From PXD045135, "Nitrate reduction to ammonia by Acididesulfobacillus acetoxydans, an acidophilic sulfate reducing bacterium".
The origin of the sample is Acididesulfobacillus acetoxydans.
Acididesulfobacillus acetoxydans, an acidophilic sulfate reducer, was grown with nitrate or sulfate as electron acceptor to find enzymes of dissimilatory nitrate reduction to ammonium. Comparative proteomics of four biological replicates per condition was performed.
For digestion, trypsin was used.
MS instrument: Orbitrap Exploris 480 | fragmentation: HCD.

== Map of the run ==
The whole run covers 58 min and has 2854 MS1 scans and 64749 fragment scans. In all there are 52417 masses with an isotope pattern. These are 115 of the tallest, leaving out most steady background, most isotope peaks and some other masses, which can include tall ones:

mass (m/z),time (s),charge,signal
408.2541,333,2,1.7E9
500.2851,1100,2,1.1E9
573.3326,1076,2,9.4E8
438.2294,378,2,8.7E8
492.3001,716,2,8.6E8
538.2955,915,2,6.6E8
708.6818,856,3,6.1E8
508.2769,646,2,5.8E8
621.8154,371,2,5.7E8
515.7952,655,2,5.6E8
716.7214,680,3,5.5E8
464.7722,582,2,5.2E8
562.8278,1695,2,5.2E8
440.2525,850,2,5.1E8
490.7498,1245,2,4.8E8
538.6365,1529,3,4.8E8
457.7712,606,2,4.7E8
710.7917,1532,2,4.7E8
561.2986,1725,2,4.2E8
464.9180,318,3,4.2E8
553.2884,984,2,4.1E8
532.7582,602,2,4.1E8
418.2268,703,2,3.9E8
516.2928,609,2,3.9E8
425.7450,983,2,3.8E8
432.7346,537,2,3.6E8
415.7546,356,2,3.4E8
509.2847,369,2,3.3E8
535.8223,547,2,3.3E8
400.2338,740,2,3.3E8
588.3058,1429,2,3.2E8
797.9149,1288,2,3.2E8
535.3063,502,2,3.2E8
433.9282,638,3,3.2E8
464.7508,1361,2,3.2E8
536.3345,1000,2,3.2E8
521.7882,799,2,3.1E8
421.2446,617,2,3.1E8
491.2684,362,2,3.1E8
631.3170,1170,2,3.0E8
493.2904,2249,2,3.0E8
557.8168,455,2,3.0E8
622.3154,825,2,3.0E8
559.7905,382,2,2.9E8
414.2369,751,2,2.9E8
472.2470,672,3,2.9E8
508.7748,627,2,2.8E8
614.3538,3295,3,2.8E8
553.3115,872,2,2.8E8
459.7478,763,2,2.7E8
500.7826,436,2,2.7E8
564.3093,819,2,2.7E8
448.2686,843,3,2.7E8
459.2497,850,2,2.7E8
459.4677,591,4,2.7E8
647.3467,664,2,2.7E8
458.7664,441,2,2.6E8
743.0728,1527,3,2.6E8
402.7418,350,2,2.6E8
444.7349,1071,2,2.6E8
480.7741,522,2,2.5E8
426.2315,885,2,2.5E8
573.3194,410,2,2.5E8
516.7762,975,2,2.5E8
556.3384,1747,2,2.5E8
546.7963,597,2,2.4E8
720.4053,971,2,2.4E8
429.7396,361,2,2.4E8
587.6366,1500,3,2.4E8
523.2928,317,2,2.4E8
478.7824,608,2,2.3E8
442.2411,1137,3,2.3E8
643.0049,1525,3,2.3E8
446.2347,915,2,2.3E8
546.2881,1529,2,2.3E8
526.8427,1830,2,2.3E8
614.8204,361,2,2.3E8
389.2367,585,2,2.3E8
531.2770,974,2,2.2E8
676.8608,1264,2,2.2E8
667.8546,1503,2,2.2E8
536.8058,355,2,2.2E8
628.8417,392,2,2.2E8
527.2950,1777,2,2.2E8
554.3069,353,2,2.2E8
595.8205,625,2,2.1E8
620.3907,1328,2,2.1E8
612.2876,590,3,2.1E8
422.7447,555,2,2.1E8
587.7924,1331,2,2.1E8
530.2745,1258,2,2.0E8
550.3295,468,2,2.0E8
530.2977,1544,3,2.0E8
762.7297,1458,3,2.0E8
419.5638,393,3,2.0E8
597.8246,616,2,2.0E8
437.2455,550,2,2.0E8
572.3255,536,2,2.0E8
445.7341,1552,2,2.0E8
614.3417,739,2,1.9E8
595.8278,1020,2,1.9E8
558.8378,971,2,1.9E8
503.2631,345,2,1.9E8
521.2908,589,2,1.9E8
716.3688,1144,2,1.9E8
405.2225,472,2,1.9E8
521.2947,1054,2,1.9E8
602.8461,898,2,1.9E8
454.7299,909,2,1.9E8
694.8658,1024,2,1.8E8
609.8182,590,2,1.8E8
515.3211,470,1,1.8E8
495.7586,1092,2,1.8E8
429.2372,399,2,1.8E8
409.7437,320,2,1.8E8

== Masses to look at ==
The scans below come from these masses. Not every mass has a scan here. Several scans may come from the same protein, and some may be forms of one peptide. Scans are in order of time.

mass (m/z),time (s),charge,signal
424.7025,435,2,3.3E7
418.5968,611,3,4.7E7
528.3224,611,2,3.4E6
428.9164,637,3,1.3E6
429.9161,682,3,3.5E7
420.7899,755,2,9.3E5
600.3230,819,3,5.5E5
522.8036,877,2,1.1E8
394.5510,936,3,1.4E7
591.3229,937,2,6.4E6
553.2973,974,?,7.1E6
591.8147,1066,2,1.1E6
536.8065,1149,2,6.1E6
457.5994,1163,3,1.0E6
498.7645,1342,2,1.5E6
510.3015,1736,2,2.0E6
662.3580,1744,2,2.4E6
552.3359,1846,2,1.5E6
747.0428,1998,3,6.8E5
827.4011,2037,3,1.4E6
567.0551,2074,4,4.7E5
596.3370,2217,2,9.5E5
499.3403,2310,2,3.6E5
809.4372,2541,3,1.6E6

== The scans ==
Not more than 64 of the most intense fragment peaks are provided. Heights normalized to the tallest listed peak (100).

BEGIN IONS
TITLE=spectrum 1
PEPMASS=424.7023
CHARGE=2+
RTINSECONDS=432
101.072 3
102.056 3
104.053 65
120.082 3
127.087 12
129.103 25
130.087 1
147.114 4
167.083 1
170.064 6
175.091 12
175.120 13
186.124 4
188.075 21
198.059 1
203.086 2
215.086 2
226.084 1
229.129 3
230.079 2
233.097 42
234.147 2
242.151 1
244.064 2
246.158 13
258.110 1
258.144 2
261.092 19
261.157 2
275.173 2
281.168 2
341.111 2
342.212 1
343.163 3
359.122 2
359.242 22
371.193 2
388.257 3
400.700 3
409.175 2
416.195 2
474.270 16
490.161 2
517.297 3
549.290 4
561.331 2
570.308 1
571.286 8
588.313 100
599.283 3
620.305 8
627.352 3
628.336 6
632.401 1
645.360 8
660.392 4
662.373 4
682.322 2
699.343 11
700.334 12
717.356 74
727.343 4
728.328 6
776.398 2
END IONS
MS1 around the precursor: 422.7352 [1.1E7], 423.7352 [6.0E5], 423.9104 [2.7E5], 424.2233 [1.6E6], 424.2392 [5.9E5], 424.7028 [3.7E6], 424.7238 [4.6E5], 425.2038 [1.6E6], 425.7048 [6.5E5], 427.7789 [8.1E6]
Candidate: MENDIAR (secure)
Interpreted peaks: 102.06 immonium E; 104.05 immonium M; 175.12 y1; 229.13 y2-NH3; 230.08 int ND; 233.10 a2; 246.16 y2; 261.09 b2; 341.11 int END-H2O; 342.21 y3-NH3; 343.16 int NDI; 359.12 int END; 359.24 y3; 474.27 y4; 490.16 b4; 570.31 y5-H2O; 571.29 y5-NH3; 588.31 y5; 699.34 y6-H2O; 700.33 y6-NH3; 717.36 y6

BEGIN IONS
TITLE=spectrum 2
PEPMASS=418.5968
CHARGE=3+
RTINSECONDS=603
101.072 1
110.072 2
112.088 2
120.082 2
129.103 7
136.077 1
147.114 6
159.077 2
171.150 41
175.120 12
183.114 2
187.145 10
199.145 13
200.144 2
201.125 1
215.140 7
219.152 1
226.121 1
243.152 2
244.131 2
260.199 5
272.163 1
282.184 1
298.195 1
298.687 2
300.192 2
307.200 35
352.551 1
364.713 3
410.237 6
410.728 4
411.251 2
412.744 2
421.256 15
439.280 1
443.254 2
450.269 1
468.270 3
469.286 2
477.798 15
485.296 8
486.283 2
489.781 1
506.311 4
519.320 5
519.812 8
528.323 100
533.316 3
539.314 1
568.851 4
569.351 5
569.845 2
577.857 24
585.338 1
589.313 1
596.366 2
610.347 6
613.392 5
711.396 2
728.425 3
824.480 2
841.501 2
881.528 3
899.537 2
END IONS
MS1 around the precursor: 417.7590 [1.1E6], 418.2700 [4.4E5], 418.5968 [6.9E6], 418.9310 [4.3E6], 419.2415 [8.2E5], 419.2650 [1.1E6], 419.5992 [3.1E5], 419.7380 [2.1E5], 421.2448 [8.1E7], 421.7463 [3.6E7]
Candidate: VVTLLDKPGRR (secure)
Interpreted peaks: 112.09 immonium R-NH3; 171.15 a2; 175.12 y1; 183.11 int VT-H2O; 187.15 int TL-CO; 199.15 b2; 201.13 int VT; 215.14 int TL; 243.15 y4 2+; 244.13 int DK; 282.18 b3-H2O; 298.69 y5-NH3 2+; 300.19 b3; 307.20 y5 2+; 352.55 y9 3+; 364.71 y6 2+; 412.74 y7-NH3 2+; 421.26 y7 2+; 439.28 int KPGR; 443.25 int TLLD; 468.27 y4-NH3; 469.29 y8-NH3 2+; 477.80 y8 2+; 485.30 y4; 519.32 y9-H2O 2+; 519.81 y9-NH3 2+; 528.32 y9 2+; 568.85 y10-H2O 2+; 569.35 y10-H2O 2+ M+1; 577.86 y10 2+; 596.37 y5-NH3; 613.39 y5; 711.40 y6-NH3; 728.43 y6; 824.48 y7-NH3; 841.50 y7

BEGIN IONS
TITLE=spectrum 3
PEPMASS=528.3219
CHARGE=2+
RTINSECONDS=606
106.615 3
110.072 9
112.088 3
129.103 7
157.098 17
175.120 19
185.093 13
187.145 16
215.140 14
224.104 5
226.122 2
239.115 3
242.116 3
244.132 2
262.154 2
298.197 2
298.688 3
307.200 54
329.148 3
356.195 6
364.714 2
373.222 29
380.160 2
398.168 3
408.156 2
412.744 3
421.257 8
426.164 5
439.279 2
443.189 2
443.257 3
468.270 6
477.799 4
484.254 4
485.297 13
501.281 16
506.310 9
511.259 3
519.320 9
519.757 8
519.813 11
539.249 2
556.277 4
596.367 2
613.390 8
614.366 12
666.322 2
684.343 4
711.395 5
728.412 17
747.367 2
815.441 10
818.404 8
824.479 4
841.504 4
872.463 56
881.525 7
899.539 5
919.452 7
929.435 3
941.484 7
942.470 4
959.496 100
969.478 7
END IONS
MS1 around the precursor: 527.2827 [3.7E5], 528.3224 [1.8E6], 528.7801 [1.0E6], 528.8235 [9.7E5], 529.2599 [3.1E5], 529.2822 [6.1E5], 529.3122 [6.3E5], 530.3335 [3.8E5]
Relative to scan 2, this peptide measures about 198.14 Da lighter. The two peak together, so the shorter may have broken off the longer in the ion source. The peaks in common include that scan's y1, y4, y5, y5 2+, y6 2+, y7, y7 2+ and y8 2+.
Candidate: TLLDKPGRR (secure)
Interpreted peaks: 112.09 immonium R-NH3; 175.12 y1; 187.15 a2; 215.14 b2; 298.69 y5-NH3 2+; 307.20 y5 2+; 364.71 y6 2+; 412.74 y7-NH3 2+; 421.26 y7 2+; 439.28 int KPGR; 443.26 b4; 468.27 y4-NH3; 477.80 y8 2+; 485.30 y4; 519.32 prec-H2O 2+; 519.81 prec-NH3 2+; 596.37 y5-NH3; 613.39 y5; 711.40 y6-NH3; 824.48 y7-NH3; 841.50 y7; 881.53 b8

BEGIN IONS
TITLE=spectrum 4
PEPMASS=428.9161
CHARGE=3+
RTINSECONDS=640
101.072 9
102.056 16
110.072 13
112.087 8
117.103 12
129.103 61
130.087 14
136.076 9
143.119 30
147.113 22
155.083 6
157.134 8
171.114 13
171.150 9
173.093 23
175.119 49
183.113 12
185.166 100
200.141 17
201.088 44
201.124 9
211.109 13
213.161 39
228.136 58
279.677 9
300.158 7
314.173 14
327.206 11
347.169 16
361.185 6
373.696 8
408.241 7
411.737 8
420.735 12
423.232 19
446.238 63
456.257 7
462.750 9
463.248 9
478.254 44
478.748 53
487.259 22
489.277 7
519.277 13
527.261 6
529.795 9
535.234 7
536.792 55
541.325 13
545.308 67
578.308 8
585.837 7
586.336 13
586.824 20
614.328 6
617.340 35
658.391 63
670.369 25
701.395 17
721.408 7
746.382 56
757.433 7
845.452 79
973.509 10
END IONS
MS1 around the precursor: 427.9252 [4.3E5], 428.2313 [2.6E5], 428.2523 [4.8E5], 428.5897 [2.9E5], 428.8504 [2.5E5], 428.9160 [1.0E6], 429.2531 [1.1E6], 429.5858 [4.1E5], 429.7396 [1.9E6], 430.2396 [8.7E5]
Candidate: LVVQVEGAKGER (secure)
Interpreted peaks: 101.07 immonium Q; 102.06 immonium E; 112.09 immonium R-NH3; 175.12 y1; 185.17 a2; 200.14 int AK; 213.16 b2; 228.14 int VQ; 327.21 int VVQ; 361.19 y3; 373.70 y7 2+; 423.23 y8 2+; 478.25 y9-H2O 2+; 478.75 y9-NH3 2+; 487.26 y9 2+; 489.28 y4; 536.79 y10 2+; 586.34 y11 2+; 617.34 y6; 746.38 y7; 845.45 y8; 973.51 y9
Likely co-fragmented peptide: AEIVVGDR, 2+, precursor 429.74. Ions: 201.09 b2; 314.17 b3; 347.17 y3; 446.24 y4; 545.31 y5; 658.39 y6

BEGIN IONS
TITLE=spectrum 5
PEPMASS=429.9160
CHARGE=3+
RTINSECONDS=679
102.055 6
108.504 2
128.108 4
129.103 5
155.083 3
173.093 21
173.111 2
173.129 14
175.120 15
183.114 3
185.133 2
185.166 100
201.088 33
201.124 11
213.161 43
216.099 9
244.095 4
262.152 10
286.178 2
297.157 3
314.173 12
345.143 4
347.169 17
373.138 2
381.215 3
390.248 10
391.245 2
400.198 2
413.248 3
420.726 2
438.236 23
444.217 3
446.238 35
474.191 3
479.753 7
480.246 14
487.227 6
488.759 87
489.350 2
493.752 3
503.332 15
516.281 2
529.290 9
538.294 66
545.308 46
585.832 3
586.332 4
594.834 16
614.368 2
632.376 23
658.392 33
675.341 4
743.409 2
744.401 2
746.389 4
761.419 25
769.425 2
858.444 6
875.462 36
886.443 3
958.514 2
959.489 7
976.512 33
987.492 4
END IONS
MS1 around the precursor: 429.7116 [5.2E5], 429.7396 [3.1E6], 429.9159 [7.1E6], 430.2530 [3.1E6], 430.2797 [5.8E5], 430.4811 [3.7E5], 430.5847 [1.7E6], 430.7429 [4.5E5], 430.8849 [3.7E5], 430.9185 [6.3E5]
Candidate: VLVTNEELKSR (secure)
Interpreted peaks: 102.06 immonium E; 173.13 int VT-CO; 175.12 y1; 183.11 int VT-H2O; 185.17 a2; 201.12 int VT; 213.16 b2; 216.10 int TN; 244.10 int NE; 262.15 y2; 345.14 int TNE; 373.14 int NEE; 381.22 y6 2+; 390.25 y3; 438.24 y7 2+; 479.75 y8-H2O 2+; 480.25 y8-NH3 2+; 488.76 y8 2+; 503.33 y4; 529.29 y9-H2O 2+; 538.29 y9 2+; 585.83 y10-H2O 2+; 586.33 y10-H2O 2+ M+1; 594.83 y10 2+; 614.37 y5-H2O; 632.38 y5; 743.41 y6-H2O; 761.42 y6; 858.44 y7-NH3; 875.46 y7; 959.49 y8-NH3; 976.51 y8
Likely co-fragmented peptide: AEIVVGDR, 2+, precursor 429.74. Ions: 201.09 b2; 314.17 b3; 347.17 y3; 446.24 y4; 545.31 y5; 658.39 y6

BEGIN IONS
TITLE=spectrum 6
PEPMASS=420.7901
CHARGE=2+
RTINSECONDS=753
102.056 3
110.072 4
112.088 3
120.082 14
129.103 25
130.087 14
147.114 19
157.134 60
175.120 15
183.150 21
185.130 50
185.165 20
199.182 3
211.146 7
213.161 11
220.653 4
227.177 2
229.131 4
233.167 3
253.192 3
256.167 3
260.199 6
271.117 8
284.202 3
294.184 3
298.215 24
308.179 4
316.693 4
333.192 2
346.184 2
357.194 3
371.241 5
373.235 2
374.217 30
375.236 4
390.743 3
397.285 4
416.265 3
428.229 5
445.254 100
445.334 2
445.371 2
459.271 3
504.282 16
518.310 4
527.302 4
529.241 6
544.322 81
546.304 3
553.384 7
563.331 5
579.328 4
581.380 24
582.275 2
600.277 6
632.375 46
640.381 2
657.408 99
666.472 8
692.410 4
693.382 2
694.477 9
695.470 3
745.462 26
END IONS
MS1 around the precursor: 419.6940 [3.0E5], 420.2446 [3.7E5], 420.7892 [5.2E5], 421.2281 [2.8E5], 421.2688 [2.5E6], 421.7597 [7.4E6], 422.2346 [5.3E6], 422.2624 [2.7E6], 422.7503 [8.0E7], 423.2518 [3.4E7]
Candidate: RLTPLLK (favoured)
Interpreted peaks: 112.09 immonium R-NH3; 129.10 y1-H2O; 130.09 y1-NH3; 147.11 y1; 260.20 y2; 371.24 b3; 553.38 a5; 581.38 b5
Likely co-fragmented peptide: AILVAGAAR, 2+, precursor 421.27. Ions: 175.12 y1; 185.13 b2; 298.22 b3; 374.22 y4; 445.25 y5; 544.32 y6; 657.41 y7

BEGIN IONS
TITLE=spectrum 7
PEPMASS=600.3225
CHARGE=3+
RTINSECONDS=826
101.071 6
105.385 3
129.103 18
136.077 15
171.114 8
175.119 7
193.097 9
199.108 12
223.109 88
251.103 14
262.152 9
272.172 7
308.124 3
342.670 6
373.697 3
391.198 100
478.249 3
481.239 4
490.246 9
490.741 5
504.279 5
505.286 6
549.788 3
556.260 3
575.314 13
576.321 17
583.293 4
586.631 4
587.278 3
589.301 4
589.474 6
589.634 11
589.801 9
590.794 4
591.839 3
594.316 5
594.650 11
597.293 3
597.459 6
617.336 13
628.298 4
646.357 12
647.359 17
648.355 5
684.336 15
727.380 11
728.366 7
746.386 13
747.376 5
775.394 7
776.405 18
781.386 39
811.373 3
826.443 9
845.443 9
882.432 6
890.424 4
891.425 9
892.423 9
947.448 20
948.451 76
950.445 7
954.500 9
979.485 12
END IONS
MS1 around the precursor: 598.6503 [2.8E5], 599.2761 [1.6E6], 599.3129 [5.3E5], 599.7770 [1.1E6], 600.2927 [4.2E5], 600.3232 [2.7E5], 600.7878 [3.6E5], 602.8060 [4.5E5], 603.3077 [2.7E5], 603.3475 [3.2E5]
Compared with scan 4, the neutral mass is about 514.22 Da heavier. Recurring here: scan 4's y1, y6, y7, y7 2+ and y8. Moved by the same mass: scan 4's b2 to 727.38 (b6 here).
Candidate: ENDRLVVQVEGAKGER (probable)
Interpreted peaks: 101.07 immonium Q; 175.12 y1; 373.70 y7 2+; 478.25 y9-H2O 2+; 583.29 b10-NH3 2+; 594.32 prec-H2O 3+; 594.65 prec-NH3 3+; 617.34 y6; 628.30 b5; 727.38 b6; 728.37 y7-H2O; 746.39 y7; 826.44 b7; 845.44 y8; 954.50 b8
Likely co-fragmented peptide: SYGDEAALESR, 2+, precursor 599.28. Ions: 251.10 b2; 262.15 y2; 308.12 b3; 504.28 y4; 575.31 y5; 646.36 y6; 775.39 y7; 890.42 y8; 947.45 y9

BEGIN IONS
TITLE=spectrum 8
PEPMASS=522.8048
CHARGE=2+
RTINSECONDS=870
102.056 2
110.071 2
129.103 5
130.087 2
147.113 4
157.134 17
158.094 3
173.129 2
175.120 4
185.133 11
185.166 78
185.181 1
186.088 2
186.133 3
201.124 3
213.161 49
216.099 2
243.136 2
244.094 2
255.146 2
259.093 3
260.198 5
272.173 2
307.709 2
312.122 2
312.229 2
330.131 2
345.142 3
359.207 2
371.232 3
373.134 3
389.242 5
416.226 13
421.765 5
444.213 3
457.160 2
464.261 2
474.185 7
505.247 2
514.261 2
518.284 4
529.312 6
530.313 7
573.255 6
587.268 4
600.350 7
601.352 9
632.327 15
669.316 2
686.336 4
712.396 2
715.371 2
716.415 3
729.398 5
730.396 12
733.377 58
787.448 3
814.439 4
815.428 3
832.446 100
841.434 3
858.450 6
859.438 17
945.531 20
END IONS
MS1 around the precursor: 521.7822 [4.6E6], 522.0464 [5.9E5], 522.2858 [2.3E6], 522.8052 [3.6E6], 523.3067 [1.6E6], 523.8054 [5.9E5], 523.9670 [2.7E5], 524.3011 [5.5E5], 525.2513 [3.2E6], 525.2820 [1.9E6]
Compared with scan 5, this peptide measures about 243.13 Da lighter. Shared peaks include that scan's b2. Moved by the same mass: that scan's y3 to 147.11 (y1 here), y4 to 260.20 (y2 here), y5 to 389.24 (y3 here), y6 to 518.28 (y4 here), y7 to 632.33 (y5 here).
Candidate: VLVTNEELK (secure)
Interpreted peaks: 102.06 immonium E; 129.10 y1-H2O; 130.09 y1-NH3; 147.11 y1; 173.13 int VT-CO; 185.17 a2; 201.12 int VT; 213.16 b2; 216.10 int TN; 243.14 int EL; 244.09 int NE; 259.09 int EE; 260.20 y2; 312.23 b3; 345.14 int TNE; 371.23 y3-H2O; 389.24 y3; 444.21 int VTNE; 464.26 y8-H2O 2+; 474.19 int TNEE; 518.28 y4; 632.33 y5; 715.37 y6-H2O; 733.38 y6; 814.44 y7-H2O; 832.45 y7; 945.53 y8

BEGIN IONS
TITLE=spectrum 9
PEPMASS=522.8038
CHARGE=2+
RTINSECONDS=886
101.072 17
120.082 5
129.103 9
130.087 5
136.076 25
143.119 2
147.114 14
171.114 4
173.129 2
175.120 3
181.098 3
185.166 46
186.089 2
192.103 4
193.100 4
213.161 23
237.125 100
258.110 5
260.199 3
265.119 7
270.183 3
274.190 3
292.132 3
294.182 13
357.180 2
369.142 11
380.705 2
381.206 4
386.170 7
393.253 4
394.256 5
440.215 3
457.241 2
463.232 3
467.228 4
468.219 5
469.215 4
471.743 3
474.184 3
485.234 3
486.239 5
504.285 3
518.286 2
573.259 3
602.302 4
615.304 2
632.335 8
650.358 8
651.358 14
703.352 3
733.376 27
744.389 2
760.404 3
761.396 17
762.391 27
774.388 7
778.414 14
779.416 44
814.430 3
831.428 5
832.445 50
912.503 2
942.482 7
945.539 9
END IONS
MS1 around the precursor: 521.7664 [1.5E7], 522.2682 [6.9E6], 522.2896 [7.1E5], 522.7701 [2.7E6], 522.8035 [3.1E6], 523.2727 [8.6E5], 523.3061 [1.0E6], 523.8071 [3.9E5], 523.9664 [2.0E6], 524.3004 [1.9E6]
Same precursor as scan 8 and at about the same time. Recurring here: that scan's b2, y1, y2, y4, y5, y6, y7 and y8.
Candidate: VLVTNEELK (secure)
Interpreted peaks: 129.10 y1-H2O; 130.09 y1-NH3; 147.11 y1; 185.17 a2; 213.16 b2; 260.20 y2; 474.18 int TNEE; 518.29 y4; 615.30 y5-NH3; 632.34 y5; 733.38 y6; 814.43 y7-H2O; 832.45 y7; 945.54 y8

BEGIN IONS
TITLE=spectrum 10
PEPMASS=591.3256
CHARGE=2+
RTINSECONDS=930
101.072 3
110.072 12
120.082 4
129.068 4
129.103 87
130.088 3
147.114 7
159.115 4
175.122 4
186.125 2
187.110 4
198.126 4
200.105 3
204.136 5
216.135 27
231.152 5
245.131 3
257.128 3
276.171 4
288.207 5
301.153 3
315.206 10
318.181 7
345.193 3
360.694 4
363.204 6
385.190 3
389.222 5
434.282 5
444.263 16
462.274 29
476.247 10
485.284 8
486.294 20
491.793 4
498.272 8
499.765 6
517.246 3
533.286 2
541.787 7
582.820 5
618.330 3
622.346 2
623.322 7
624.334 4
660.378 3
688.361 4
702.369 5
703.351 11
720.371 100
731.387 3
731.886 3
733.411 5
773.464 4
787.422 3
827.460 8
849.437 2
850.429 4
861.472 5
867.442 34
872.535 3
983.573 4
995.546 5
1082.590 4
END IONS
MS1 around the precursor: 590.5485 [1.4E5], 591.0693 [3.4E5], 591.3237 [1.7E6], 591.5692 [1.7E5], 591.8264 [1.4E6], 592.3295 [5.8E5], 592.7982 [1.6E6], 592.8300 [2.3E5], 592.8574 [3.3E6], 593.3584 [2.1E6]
Candidate: VSKFPFSANGK (secure)
Interpreted peaks: 120.08 immonium F; 129.10 y1-H2O; 130.09 y1-NH3; 147.11 y1; 159.12 a2; 186.13 y2-H2O; 187.11 b2; 198.13 int SK-H2O; 204.14 y2; 216.14 int SK; 245.13 int FP; 276.17 int KF; 301.15 y3-NH3; 315.21 b3; 318.18 y3; 345.19 b6-NH3 2+; 360.69 y7 2+; 363.20 int SKF; 389.22 y4; 434.28 a4; 444.26 b4-H2O; 462.27 b4; 476.25 y5; 498.27 y9 2+; 517.25 int PFSAN; 541.79 y10 2+; 582.82 prec-NH3 2+; 623.32 y6; 702.37 y7-H2O; 703.35 y7-NH3; 720.37 y7; 849.44 y8-H2O; 850.43 y8-NH3; 867.44 y8; 995.55 y9; 1082.59 y10

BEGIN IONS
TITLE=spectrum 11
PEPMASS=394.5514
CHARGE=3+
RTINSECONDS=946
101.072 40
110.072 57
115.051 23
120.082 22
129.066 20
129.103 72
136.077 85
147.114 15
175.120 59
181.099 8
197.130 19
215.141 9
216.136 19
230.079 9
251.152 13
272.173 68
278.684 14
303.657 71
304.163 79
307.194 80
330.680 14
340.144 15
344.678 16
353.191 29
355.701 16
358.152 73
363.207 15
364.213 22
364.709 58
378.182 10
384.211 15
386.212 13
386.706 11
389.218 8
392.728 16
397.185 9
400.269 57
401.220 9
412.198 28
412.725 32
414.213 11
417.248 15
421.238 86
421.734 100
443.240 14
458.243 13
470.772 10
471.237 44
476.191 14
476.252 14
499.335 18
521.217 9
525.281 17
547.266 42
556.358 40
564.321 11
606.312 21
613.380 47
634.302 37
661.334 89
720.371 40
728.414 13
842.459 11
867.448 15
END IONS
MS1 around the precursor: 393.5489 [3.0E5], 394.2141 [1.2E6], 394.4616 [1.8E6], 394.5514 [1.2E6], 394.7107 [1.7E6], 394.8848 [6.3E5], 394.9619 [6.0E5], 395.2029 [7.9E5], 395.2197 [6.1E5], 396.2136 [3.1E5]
The same neutral mass as scan 10, in a different charge state and at about the same time. The peaks in common include scan 10's y1, y4, y5, y7 and y8.
Candidate: VSKFPFSANGK (probable)
Interpreted peaks: 120.08 immonium F; 129.10 y1-H2O; 147.11 y1; 389.22 y4; 458.24 y5-H2O; 476.25 y5; 720.37 y7; 867.45 y8
Likely co-fragmented peptide: GYHLYVGGNGGVKPR, 4+, precursor 394.21. Ions: 175.12 y1; 272.17 y2; 358.15 b3; 400.27 y3; 471.24 b4; 556.36 y5; 613.38 y6; 634.30 b5

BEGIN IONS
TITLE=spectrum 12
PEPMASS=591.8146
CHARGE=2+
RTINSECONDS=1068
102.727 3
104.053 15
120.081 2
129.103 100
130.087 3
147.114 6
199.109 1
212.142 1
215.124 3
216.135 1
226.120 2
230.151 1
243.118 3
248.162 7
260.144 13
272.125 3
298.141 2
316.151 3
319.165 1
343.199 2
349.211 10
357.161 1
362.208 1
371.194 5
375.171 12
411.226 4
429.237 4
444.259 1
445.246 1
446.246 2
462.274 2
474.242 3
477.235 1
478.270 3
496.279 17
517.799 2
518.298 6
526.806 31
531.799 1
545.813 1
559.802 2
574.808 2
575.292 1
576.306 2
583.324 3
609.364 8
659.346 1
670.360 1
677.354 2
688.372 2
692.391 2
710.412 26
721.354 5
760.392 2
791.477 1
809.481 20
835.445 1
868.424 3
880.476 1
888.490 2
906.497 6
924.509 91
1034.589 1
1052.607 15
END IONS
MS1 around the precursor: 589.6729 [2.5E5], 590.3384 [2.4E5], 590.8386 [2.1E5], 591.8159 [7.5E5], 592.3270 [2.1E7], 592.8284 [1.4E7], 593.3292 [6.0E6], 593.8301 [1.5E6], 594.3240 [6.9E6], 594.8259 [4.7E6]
Relative to scan 10, the neutral mass is about 0.98 Da heavier. Recurring here: that scan's b4 and y1. Shifted by that mass: scan 10's y3 to 319.17, y5 to 477.24, y7 to 721.35, y8 to 868.42.
Candidate: VSKFPFSAN[+0.9840]GK (favoured)
Interpreted peaks: 120.08 immonium F; 129.10 y1-H2O; 130.09 y1-NH3; 147.11 y1; 319.17 y3; 444.26 b4-H2O; 445.25 b4-NH3; 462.27 b4; 477.24 y5; 721.35 y7; 868.42 y8

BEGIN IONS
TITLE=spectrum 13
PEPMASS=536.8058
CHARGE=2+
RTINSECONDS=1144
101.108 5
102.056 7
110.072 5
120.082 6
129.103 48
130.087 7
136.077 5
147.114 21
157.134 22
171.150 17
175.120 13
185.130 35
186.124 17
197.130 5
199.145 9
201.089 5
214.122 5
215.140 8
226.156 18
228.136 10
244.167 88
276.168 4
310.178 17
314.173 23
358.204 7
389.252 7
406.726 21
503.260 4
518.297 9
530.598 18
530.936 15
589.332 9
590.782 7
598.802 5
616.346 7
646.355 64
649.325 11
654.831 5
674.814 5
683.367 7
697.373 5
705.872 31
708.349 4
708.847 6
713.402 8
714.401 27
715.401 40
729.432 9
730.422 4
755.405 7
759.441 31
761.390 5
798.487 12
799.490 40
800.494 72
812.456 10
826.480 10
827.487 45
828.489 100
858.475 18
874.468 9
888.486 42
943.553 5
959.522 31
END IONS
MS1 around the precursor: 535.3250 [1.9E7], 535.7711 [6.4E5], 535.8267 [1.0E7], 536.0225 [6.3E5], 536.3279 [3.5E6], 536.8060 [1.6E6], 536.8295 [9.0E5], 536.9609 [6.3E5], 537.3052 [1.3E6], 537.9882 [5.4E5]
Candidate: IAELGAEITR (secure)
Interpreted peaks: 102.06 immonium E; 157.13 a2; 175.12 y1; 185.13 b2; 276.17 y2; 314.17 b3; 389.25 y3; 518.30 y4; 589.33 y5; 646.36 y6; 759.44 y7; 888.49 y8; 959.52 y9
Likely co-fragmented peptide: NVEIIDNVR, 2+, precursor 536.30. Ions: 214.12 b2; 503.26 y4; 616.35 y5; 729.43 y6; 858.48 y7

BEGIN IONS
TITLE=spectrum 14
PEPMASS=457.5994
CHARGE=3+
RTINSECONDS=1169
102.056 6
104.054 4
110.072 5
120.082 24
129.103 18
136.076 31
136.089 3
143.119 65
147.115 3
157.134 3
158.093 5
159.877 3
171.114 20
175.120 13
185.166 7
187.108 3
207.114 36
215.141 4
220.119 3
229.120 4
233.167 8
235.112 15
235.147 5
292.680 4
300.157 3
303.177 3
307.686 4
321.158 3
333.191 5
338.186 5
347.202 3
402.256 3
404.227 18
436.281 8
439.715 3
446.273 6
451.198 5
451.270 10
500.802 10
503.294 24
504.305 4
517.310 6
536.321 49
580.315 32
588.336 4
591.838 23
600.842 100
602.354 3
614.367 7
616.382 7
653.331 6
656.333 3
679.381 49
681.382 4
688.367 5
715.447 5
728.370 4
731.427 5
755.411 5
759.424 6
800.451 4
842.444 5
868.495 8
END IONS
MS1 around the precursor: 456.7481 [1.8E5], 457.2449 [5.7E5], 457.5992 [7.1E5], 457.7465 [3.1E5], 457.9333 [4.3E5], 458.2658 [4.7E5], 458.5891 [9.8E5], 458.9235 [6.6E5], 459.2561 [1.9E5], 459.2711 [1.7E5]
Candidate: GLEAERVLVATGR (secure)
Interpreted peaks: 102.06 immonium E; 143.12 a2; 158.09 y1-NH3; 171.11 b2; 175.12 y1; 300.16 b3; 333.19 y3; 404.23 y4; 436.28 y8 2+; 500.80 y9 2+; 503.29 y5; 536.32 y10 2+; 591.84 y11-H2O 2+; 600.84 y11 2+; 616.38 y6; 715.45 y7; 755.41 b7; 868.50 b8
Likely co-fragmented peptide: AYVELYR, 2+, precursor 457.24. Ions: 235.11 b2; 338.19 y2; 451.27 y3; 580.32 y4; 679.38 y5; 842.44 y6

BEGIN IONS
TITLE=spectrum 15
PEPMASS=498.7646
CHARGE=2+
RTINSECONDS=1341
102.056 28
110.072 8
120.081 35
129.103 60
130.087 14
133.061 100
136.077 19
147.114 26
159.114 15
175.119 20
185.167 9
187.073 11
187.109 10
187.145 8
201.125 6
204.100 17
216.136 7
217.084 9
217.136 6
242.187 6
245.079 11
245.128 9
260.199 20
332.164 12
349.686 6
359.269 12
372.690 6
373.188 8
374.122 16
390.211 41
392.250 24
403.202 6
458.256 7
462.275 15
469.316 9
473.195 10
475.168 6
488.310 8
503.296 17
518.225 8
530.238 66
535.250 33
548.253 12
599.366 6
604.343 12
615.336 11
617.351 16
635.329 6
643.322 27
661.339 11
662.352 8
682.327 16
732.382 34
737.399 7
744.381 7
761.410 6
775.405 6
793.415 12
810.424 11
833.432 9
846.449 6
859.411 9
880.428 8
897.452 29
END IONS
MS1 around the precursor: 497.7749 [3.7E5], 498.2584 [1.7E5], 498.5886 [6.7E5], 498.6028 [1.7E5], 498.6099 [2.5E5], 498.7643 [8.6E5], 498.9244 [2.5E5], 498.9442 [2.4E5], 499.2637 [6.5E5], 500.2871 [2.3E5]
Against scan 11, the neutral mass is about 185.12 Da lighter. Moved by the same mass: that scan's y4 to 204.10 (y2 here), y7 to 535.25 (y5 here), y8 to 682.33 (y6 here).
Candidate: VSKFPFSAN (secure)
Interpreted peaks: 120.08 immonium F; 133.06 y1; 159.11 a2; 187.07 y2-NH3; 187.11 b2; 204.10 y2; 332.16 int PFS; 403.20 int PFSA; 462.28 b4; 518.23 y5-NH3; 535.25 y5; 682.33 y6; 775.41 b7-H2O; 793.42 b7; 810.42 y7; 846.45 b8-H2O; 880.43 y8-NH3; 897.45 y8

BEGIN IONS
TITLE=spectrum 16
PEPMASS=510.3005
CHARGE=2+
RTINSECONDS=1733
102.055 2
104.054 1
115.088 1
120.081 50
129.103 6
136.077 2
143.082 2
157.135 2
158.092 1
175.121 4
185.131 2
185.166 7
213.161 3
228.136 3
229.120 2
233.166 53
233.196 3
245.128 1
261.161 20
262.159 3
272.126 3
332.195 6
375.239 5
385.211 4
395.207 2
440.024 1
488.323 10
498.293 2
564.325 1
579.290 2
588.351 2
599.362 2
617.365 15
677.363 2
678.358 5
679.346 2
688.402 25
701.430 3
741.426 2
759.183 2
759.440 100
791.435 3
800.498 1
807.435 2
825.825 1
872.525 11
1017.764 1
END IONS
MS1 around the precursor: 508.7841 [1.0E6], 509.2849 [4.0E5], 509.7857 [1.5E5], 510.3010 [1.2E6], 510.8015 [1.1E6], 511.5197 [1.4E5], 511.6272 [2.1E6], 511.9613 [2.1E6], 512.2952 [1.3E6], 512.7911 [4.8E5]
Candidate: FLAAEILSR (secure)
Interpreted peaks: 102.06 immonium E; 115.09 int AA-CO; 120.08 immonium F; 143.08 int AA; 157.14 int LA-CO; 158.09 y1-NH3; 175.12 y1; 185.13 int LA; 233.17 a2; 245.13 y2-NH3; 261.16 b2; 272.13 int AAE; 332.20 b3; 375.24 y3; 385.21 int LAAE; 488.32 y4; 617.37 y5; 688.40 y6; 741.43 y7-H2O; 759.44 y7; 872.53 y8

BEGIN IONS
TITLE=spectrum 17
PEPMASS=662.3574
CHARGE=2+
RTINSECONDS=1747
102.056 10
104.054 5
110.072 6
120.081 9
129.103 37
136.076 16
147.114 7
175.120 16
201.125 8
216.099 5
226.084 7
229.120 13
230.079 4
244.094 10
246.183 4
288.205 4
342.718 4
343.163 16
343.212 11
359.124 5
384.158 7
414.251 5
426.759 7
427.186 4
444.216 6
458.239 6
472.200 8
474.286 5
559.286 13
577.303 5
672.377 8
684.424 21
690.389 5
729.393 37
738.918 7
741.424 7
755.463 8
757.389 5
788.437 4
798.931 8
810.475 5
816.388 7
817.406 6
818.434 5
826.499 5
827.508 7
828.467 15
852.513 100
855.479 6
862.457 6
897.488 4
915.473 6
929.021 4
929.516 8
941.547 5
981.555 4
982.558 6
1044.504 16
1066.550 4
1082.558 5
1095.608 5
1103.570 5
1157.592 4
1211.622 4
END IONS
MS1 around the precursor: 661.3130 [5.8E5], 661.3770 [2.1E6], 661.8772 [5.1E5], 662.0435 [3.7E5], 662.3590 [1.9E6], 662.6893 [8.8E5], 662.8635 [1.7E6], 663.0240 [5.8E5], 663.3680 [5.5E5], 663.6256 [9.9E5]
Candidate: LDNEPAPLWIR (secure)
Interpreted peaks: 102.06 immonium E; 175.12 y1; 201.13 a2; 229.12 b2; 288.21 y2; 342.72 y5 2+; 343.16 b3; 359.12 int DNE; 426.76 y7 2+; 444.22 a4; 472.20 b4; 474.29 y3; 684.42 y5; 755.46 y6; 852.51 y7; 981.56 y8; 1095.61 y9

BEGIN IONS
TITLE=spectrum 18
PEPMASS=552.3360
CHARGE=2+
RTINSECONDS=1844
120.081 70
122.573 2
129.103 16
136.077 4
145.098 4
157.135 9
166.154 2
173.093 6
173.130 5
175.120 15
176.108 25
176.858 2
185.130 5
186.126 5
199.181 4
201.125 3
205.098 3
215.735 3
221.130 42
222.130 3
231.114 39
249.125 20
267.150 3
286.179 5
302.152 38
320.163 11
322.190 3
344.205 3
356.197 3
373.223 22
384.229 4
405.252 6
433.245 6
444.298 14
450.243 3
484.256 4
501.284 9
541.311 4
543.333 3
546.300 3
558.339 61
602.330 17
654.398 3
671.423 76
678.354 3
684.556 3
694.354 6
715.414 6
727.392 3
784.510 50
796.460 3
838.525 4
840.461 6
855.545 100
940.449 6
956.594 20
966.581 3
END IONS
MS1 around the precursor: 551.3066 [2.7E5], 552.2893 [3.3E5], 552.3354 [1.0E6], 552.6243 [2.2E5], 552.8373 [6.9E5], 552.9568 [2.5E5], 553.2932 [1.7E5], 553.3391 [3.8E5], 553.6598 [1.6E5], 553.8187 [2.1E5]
Candidate: FTALLNGVLR (secure)
Interpreted peaks: 120.08 immonium F; 145.10 int TA-CO; 157.14 int AL-CO; 173.09 int TA; 175.12 y1; 185.13 int AL; 221.13 a2; 231.11 b2-H2O; 249.13 b2; 286.18 int TAL; 302.15 b3-H2O; 320.16 b3; 384.23 int LNGV; 405.25 a4; 433.25 b4; 444.30 y4; 541.31 y5-NH3; 543.33 prec-H2O 2+; 558.34 y5; 654.40 y6-NH3; 671.42 y6; 784.51 y7; 838.53 y8-NH3; 855.55 y8; 956.59 y9
Likely co-fragmented peptide: GKYTVEFDLTQPTR, 3+, precursor 552.29. Ions: 186.13 b2; 373.22 y3; 501.28 y4; 602.33 y5; 678.35 b6; 715.41 y6; 940.45 b8

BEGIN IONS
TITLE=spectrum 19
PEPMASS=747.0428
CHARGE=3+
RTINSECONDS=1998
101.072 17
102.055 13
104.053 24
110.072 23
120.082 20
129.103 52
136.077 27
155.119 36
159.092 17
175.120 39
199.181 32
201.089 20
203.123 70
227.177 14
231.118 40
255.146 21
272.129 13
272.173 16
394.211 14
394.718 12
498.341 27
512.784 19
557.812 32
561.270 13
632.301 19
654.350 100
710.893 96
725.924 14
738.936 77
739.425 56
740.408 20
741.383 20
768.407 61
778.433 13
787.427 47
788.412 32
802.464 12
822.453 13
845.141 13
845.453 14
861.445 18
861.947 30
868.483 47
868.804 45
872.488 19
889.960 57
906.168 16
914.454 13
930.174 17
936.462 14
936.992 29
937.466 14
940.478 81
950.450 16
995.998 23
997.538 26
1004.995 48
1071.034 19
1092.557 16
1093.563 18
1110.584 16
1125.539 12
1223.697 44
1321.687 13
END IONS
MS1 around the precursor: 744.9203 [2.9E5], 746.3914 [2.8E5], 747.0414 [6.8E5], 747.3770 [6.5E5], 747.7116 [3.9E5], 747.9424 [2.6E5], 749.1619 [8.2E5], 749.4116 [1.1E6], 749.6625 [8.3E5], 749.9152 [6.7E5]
Candidate: VMETGWDLPWPEAAREPVR (secure)
Interpreted peaks: 102.06 immonium E; 104.05 immonium M; 159.09 immonium W; 175.12 y1; 203.12 a2; 231.12 b2; 512.78 y9 2+; 654.35 y11 2+; 710.89 y12 2+; 768.41 y13 2+; 861.45 y14 2+; 861.95 y14 2+ M+1; 889.96 y15 2+; 940.48 y16 2+; 996.00 y17-H2O 2+; 1005.00 y17 2+

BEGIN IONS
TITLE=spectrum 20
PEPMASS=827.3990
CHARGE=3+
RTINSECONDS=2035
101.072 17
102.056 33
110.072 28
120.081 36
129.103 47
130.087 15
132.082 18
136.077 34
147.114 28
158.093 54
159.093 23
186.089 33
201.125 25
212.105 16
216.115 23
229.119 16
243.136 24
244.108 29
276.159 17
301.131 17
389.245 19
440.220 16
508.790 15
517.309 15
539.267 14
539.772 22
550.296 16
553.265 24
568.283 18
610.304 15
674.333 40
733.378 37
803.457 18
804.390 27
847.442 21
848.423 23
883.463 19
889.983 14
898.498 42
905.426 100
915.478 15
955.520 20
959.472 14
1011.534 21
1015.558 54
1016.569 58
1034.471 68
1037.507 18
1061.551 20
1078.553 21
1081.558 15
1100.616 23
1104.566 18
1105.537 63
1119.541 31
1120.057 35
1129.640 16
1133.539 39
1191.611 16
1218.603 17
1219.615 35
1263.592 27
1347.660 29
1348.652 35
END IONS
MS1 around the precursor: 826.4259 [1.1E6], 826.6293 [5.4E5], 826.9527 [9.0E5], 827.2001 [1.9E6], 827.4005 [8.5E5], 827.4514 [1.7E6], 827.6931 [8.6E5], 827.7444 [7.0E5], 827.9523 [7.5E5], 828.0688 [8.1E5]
Candidate: GWGAFREPGFLEVEGDTDQLEK (secure)
Interpreted peaks: 101.07 immonium Q; 102.06 immonium E; 120.08 immonium F; 129.10 y1-H2O; 130.09 y1-NH3; 147.11 y1; 159.09 immonium W; 216.12 a2; 244.11 b2; 276.16 y2; 301.13 b3; 389.25 y3; 517.31 y4; 553.27 b10 2+; 674.33 b12 2+; 733.38 y6; 804.39 b7; 905.43 y8; 1034.47 y9; 1105.54 b10; 1133.54 y10; 1218.60 b11; 1347.66 b12; 1348.65 b12 M+1

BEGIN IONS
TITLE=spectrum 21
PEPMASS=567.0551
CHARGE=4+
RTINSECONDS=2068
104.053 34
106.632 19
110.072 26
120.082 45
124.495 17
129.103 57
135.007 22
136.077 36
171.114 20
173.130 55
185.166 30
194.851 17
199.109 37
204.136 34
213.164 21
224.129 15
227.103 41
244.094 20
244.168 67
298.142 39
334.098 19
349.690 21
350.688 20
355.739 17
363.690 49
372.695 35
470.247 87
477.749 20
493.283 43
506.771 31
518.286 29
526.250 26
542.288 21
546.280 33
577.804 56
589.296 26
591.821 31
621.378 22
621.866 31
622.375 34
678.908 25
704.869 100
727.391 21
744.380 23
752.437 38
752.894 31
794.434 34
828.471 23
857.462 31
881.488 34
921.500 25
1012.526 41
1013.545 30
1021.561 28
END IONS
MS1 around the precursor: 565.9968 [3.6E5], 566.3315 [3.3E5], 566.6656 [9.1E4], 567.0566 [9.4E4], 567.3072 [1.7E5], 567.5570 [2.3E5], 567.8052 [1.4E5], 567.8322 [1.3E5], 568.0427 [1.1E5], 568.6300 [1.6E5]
Candidate: TVHAHPTLPEAVMEAAHGVLGK (probable)
Interpreted peaks: 104.05 immonium M; 110.07 immonium H; 129.10 y1-H2O; 171.11 int AV; 173.13 a2; 199.11 int PT; 204.14 y2; 227.10 int PE; 298.14 int PEA; 363.69 b7-H2O 2+; 372.70 b7 2+; 470.25 y14 3+; 506.77 y10 2+; 518.29 a5; 542.29 b10 2+; 546.28 b5; 577.80 b11 2+; 591.82 y12 2+; 704.87 y14 2+; 744.38 b7; 752.44 y8; 752.89 y15-NH3 2+; 857.46 b8; 881.49 y9; 1012.53 y10

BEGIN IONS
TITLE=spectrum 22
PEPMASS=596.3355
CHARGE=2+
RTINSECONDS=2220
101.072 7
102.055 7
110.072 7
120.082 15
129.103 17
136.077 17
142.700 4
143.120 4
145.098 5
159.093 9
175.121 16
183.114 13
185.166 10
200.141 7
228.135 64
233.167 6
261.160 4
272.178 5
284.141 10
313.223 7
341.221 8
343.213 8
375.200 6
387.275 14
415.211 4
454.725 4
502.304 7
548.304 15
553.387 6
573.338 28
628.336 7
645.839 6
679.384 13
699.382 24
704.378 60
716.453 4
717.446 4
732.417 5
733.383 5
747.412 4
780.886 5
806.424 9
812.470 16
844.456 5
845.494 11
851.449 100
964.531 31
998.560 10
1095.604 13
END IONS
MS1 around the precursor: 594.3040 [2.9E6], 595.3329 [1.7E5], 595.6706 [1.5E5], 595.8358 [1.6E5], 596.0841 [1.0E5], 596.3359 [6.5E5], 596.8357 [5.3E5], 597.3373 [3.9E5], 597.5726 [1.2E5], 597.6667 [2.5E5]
Candidate: GAVLFMADLVR (secure)
Interpreted peaks: 101.07 a2; 120.08 immonium F; 175.12 y1; 200.14 a3; 228.14 b3; 233.17 int LF-CO; 261.16 int LF; 313.22 a4; 341.22 b4; 387.28 y3; 502.30 y4; 573.34 y5; 704.38 y6; 851.45 y7; 964.53 y8

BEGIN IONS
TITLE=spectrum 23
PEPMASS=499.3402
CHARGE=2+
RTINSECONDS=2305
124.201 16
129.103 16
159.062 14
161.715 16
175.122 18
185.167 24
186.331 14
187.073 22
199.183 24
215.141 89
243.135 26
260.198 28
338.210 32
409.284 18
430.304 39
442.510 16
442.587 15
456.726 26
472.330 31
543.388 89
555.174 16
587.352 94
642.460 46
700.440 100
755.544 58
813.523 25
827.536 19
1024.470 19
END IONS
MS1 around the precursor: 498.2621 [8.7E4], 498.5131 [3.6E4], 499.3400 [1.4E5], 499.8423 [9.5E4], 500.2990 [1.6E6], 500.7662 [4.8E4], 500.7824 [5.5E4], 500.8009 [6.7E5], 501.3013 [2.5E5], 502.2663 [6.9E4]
Candidate: ELLVLGILK (secure)
Interpreted peaks: 129.10 y1-H2O; 215.14 a2; 243.14 b2; 260.20 y2; 338.21 b3-H2O; 430.30 y4; 543.39 y5; 642.46 y6; 755.54 y7
Likely co-fragmented peptide: ADILDLLAR, 2+, precursor 500.30. Ions: 187.07 b2; 472.33 y4; 587.35 y5; 700.44 y6; 813.52 y7

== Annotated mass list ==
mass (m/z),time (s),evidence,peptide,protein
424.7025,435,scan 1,MENDIAR,Hypoxanthine phosphoribosyltransferase (A0A8S0WFE5)
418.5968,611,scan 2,VVTLLDKPGRR,Hypoxanthine phosphoribosyltransferase (A0A8S0WFE5)
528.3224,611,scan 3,TLLDKPGRR,Hypoxanthine phosphoribosyltransferase (A0A8S0WFE5)
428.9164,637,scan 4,LVVQVEGAKGER,Dihydrolipoyl dehydrogenase (A0A8S0Y4F7)
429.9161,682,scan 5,VLVTNEELKSR,Hypoxanthine phosphoribosyltransferase (A0A8S0WFE5)
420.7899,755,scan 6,RLTPLLK (uncertain),"Dihydrolipoyl dehydrogenase (A0A8S0Y4F7), if the peptide is right"
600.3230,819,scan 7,ENDRLVVQVEGAKGER,Dihydrolipoyl dehydrogenase (A0A8S0Y4F7)
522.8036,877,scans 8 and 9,VLVTNEELK,Hypoxanthine phosphoribosyltransferase (A0A8S0WFE5)
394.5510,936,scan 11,VSKFPFSANGK,Dihydrolipoyl dehydrogenase (A0A8S0Y4F7)
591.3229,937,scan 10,VSKFPFSANGK,Dihydrolipoyl dehydrogenase (A0A8S0Y4F7)
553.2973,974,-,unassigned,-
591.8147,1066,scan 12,VSKFPFSAN[+0.9840]GK (uncertain),"Dihydrolipoyl dehydrogenase (A0A8S0Y4F7), if the peptide is right"
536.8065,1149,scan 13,IAELGAEITR,Hypoxanthine phosphoribosyltransferase (A0A8S0WFE5)
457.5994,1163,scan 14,GLEAERVLVATGR,Dihydrolipoyl dehydrogenase (A0A8S0Y4F7)
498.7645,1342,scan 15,VSKFPFSAN,Dihydrolipoyl dehydrogenase (A0A8S0Y4F7)
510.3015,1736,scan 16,FLAAEILSR,16S rRNA (cytosine(967)-C(5))-methyltransferase (A0A8S0W9P4)
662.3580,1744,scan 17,LDNEPAPLWIR,16S rRNA (cytosine(967)-C(5))-methyltransferase (A0A8S0W9P4)
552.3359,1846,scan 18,FTALLNGVLR,16S rRNA (cytosine(967)-C(5))-methyltransferase (A0A8S0W9P4)
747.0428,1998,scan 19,VMETGWDLPWPEAAREPVR,16S rRNA (cytosine(967)-C(5))-methyltransferase (A0A8S0W9P4)
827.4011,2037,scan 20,GWGAFREPGFLEVEGDTDQLEK,Dihydrolipoyl dehydrogenase (A0A8S0Y4F7)
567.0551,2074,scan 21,TVHAHPTLPEAVMEAAHGVLGK,Dihydrolipoyl dehydrogenase (A0A8S0Y4F7)
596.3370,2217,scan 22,GAVLFMADLVR,Hypoxanthine phosphoribosyltransferase (A0A8S0WFE5)
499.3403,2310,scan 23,ELLVLGILK,Hypoxanthine phosphoribosyltransferase (A0A8S0WFE5)
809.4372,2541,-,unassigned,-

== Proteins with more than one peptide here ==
- Scans 1, 2, 3, 5, 8, 9, 13, 22 and 23: 8 peptides of Hypoxanthine phosphoribosyltransferase (DEACI_1625, A0A8S0WFE5). These scans cover residues 1-28, 34-53 and 124-134 of its 179 residues.
- Scans 4, 7, 10, 11, 14, 15, 20 and 21: 7 peptides of Dihydrolipoyl dehydrogenase (DEACI_0206, A0A8S0Y4F7). These scans cover residues 111-132, 300-328, 430-440 and 494-515 of its 520 residues. Scans 6 and 12 may belong here too.
- Scans 16, 17, 18 and 19: 4 peptides of 16S rRNA (cytosine(967)-C(5))-methyltransferase (DEACI_0832, A0A8S0W9P4). These scans cover residues 7-15, 113-122, 124-142 and 173-183 of its 452 residues.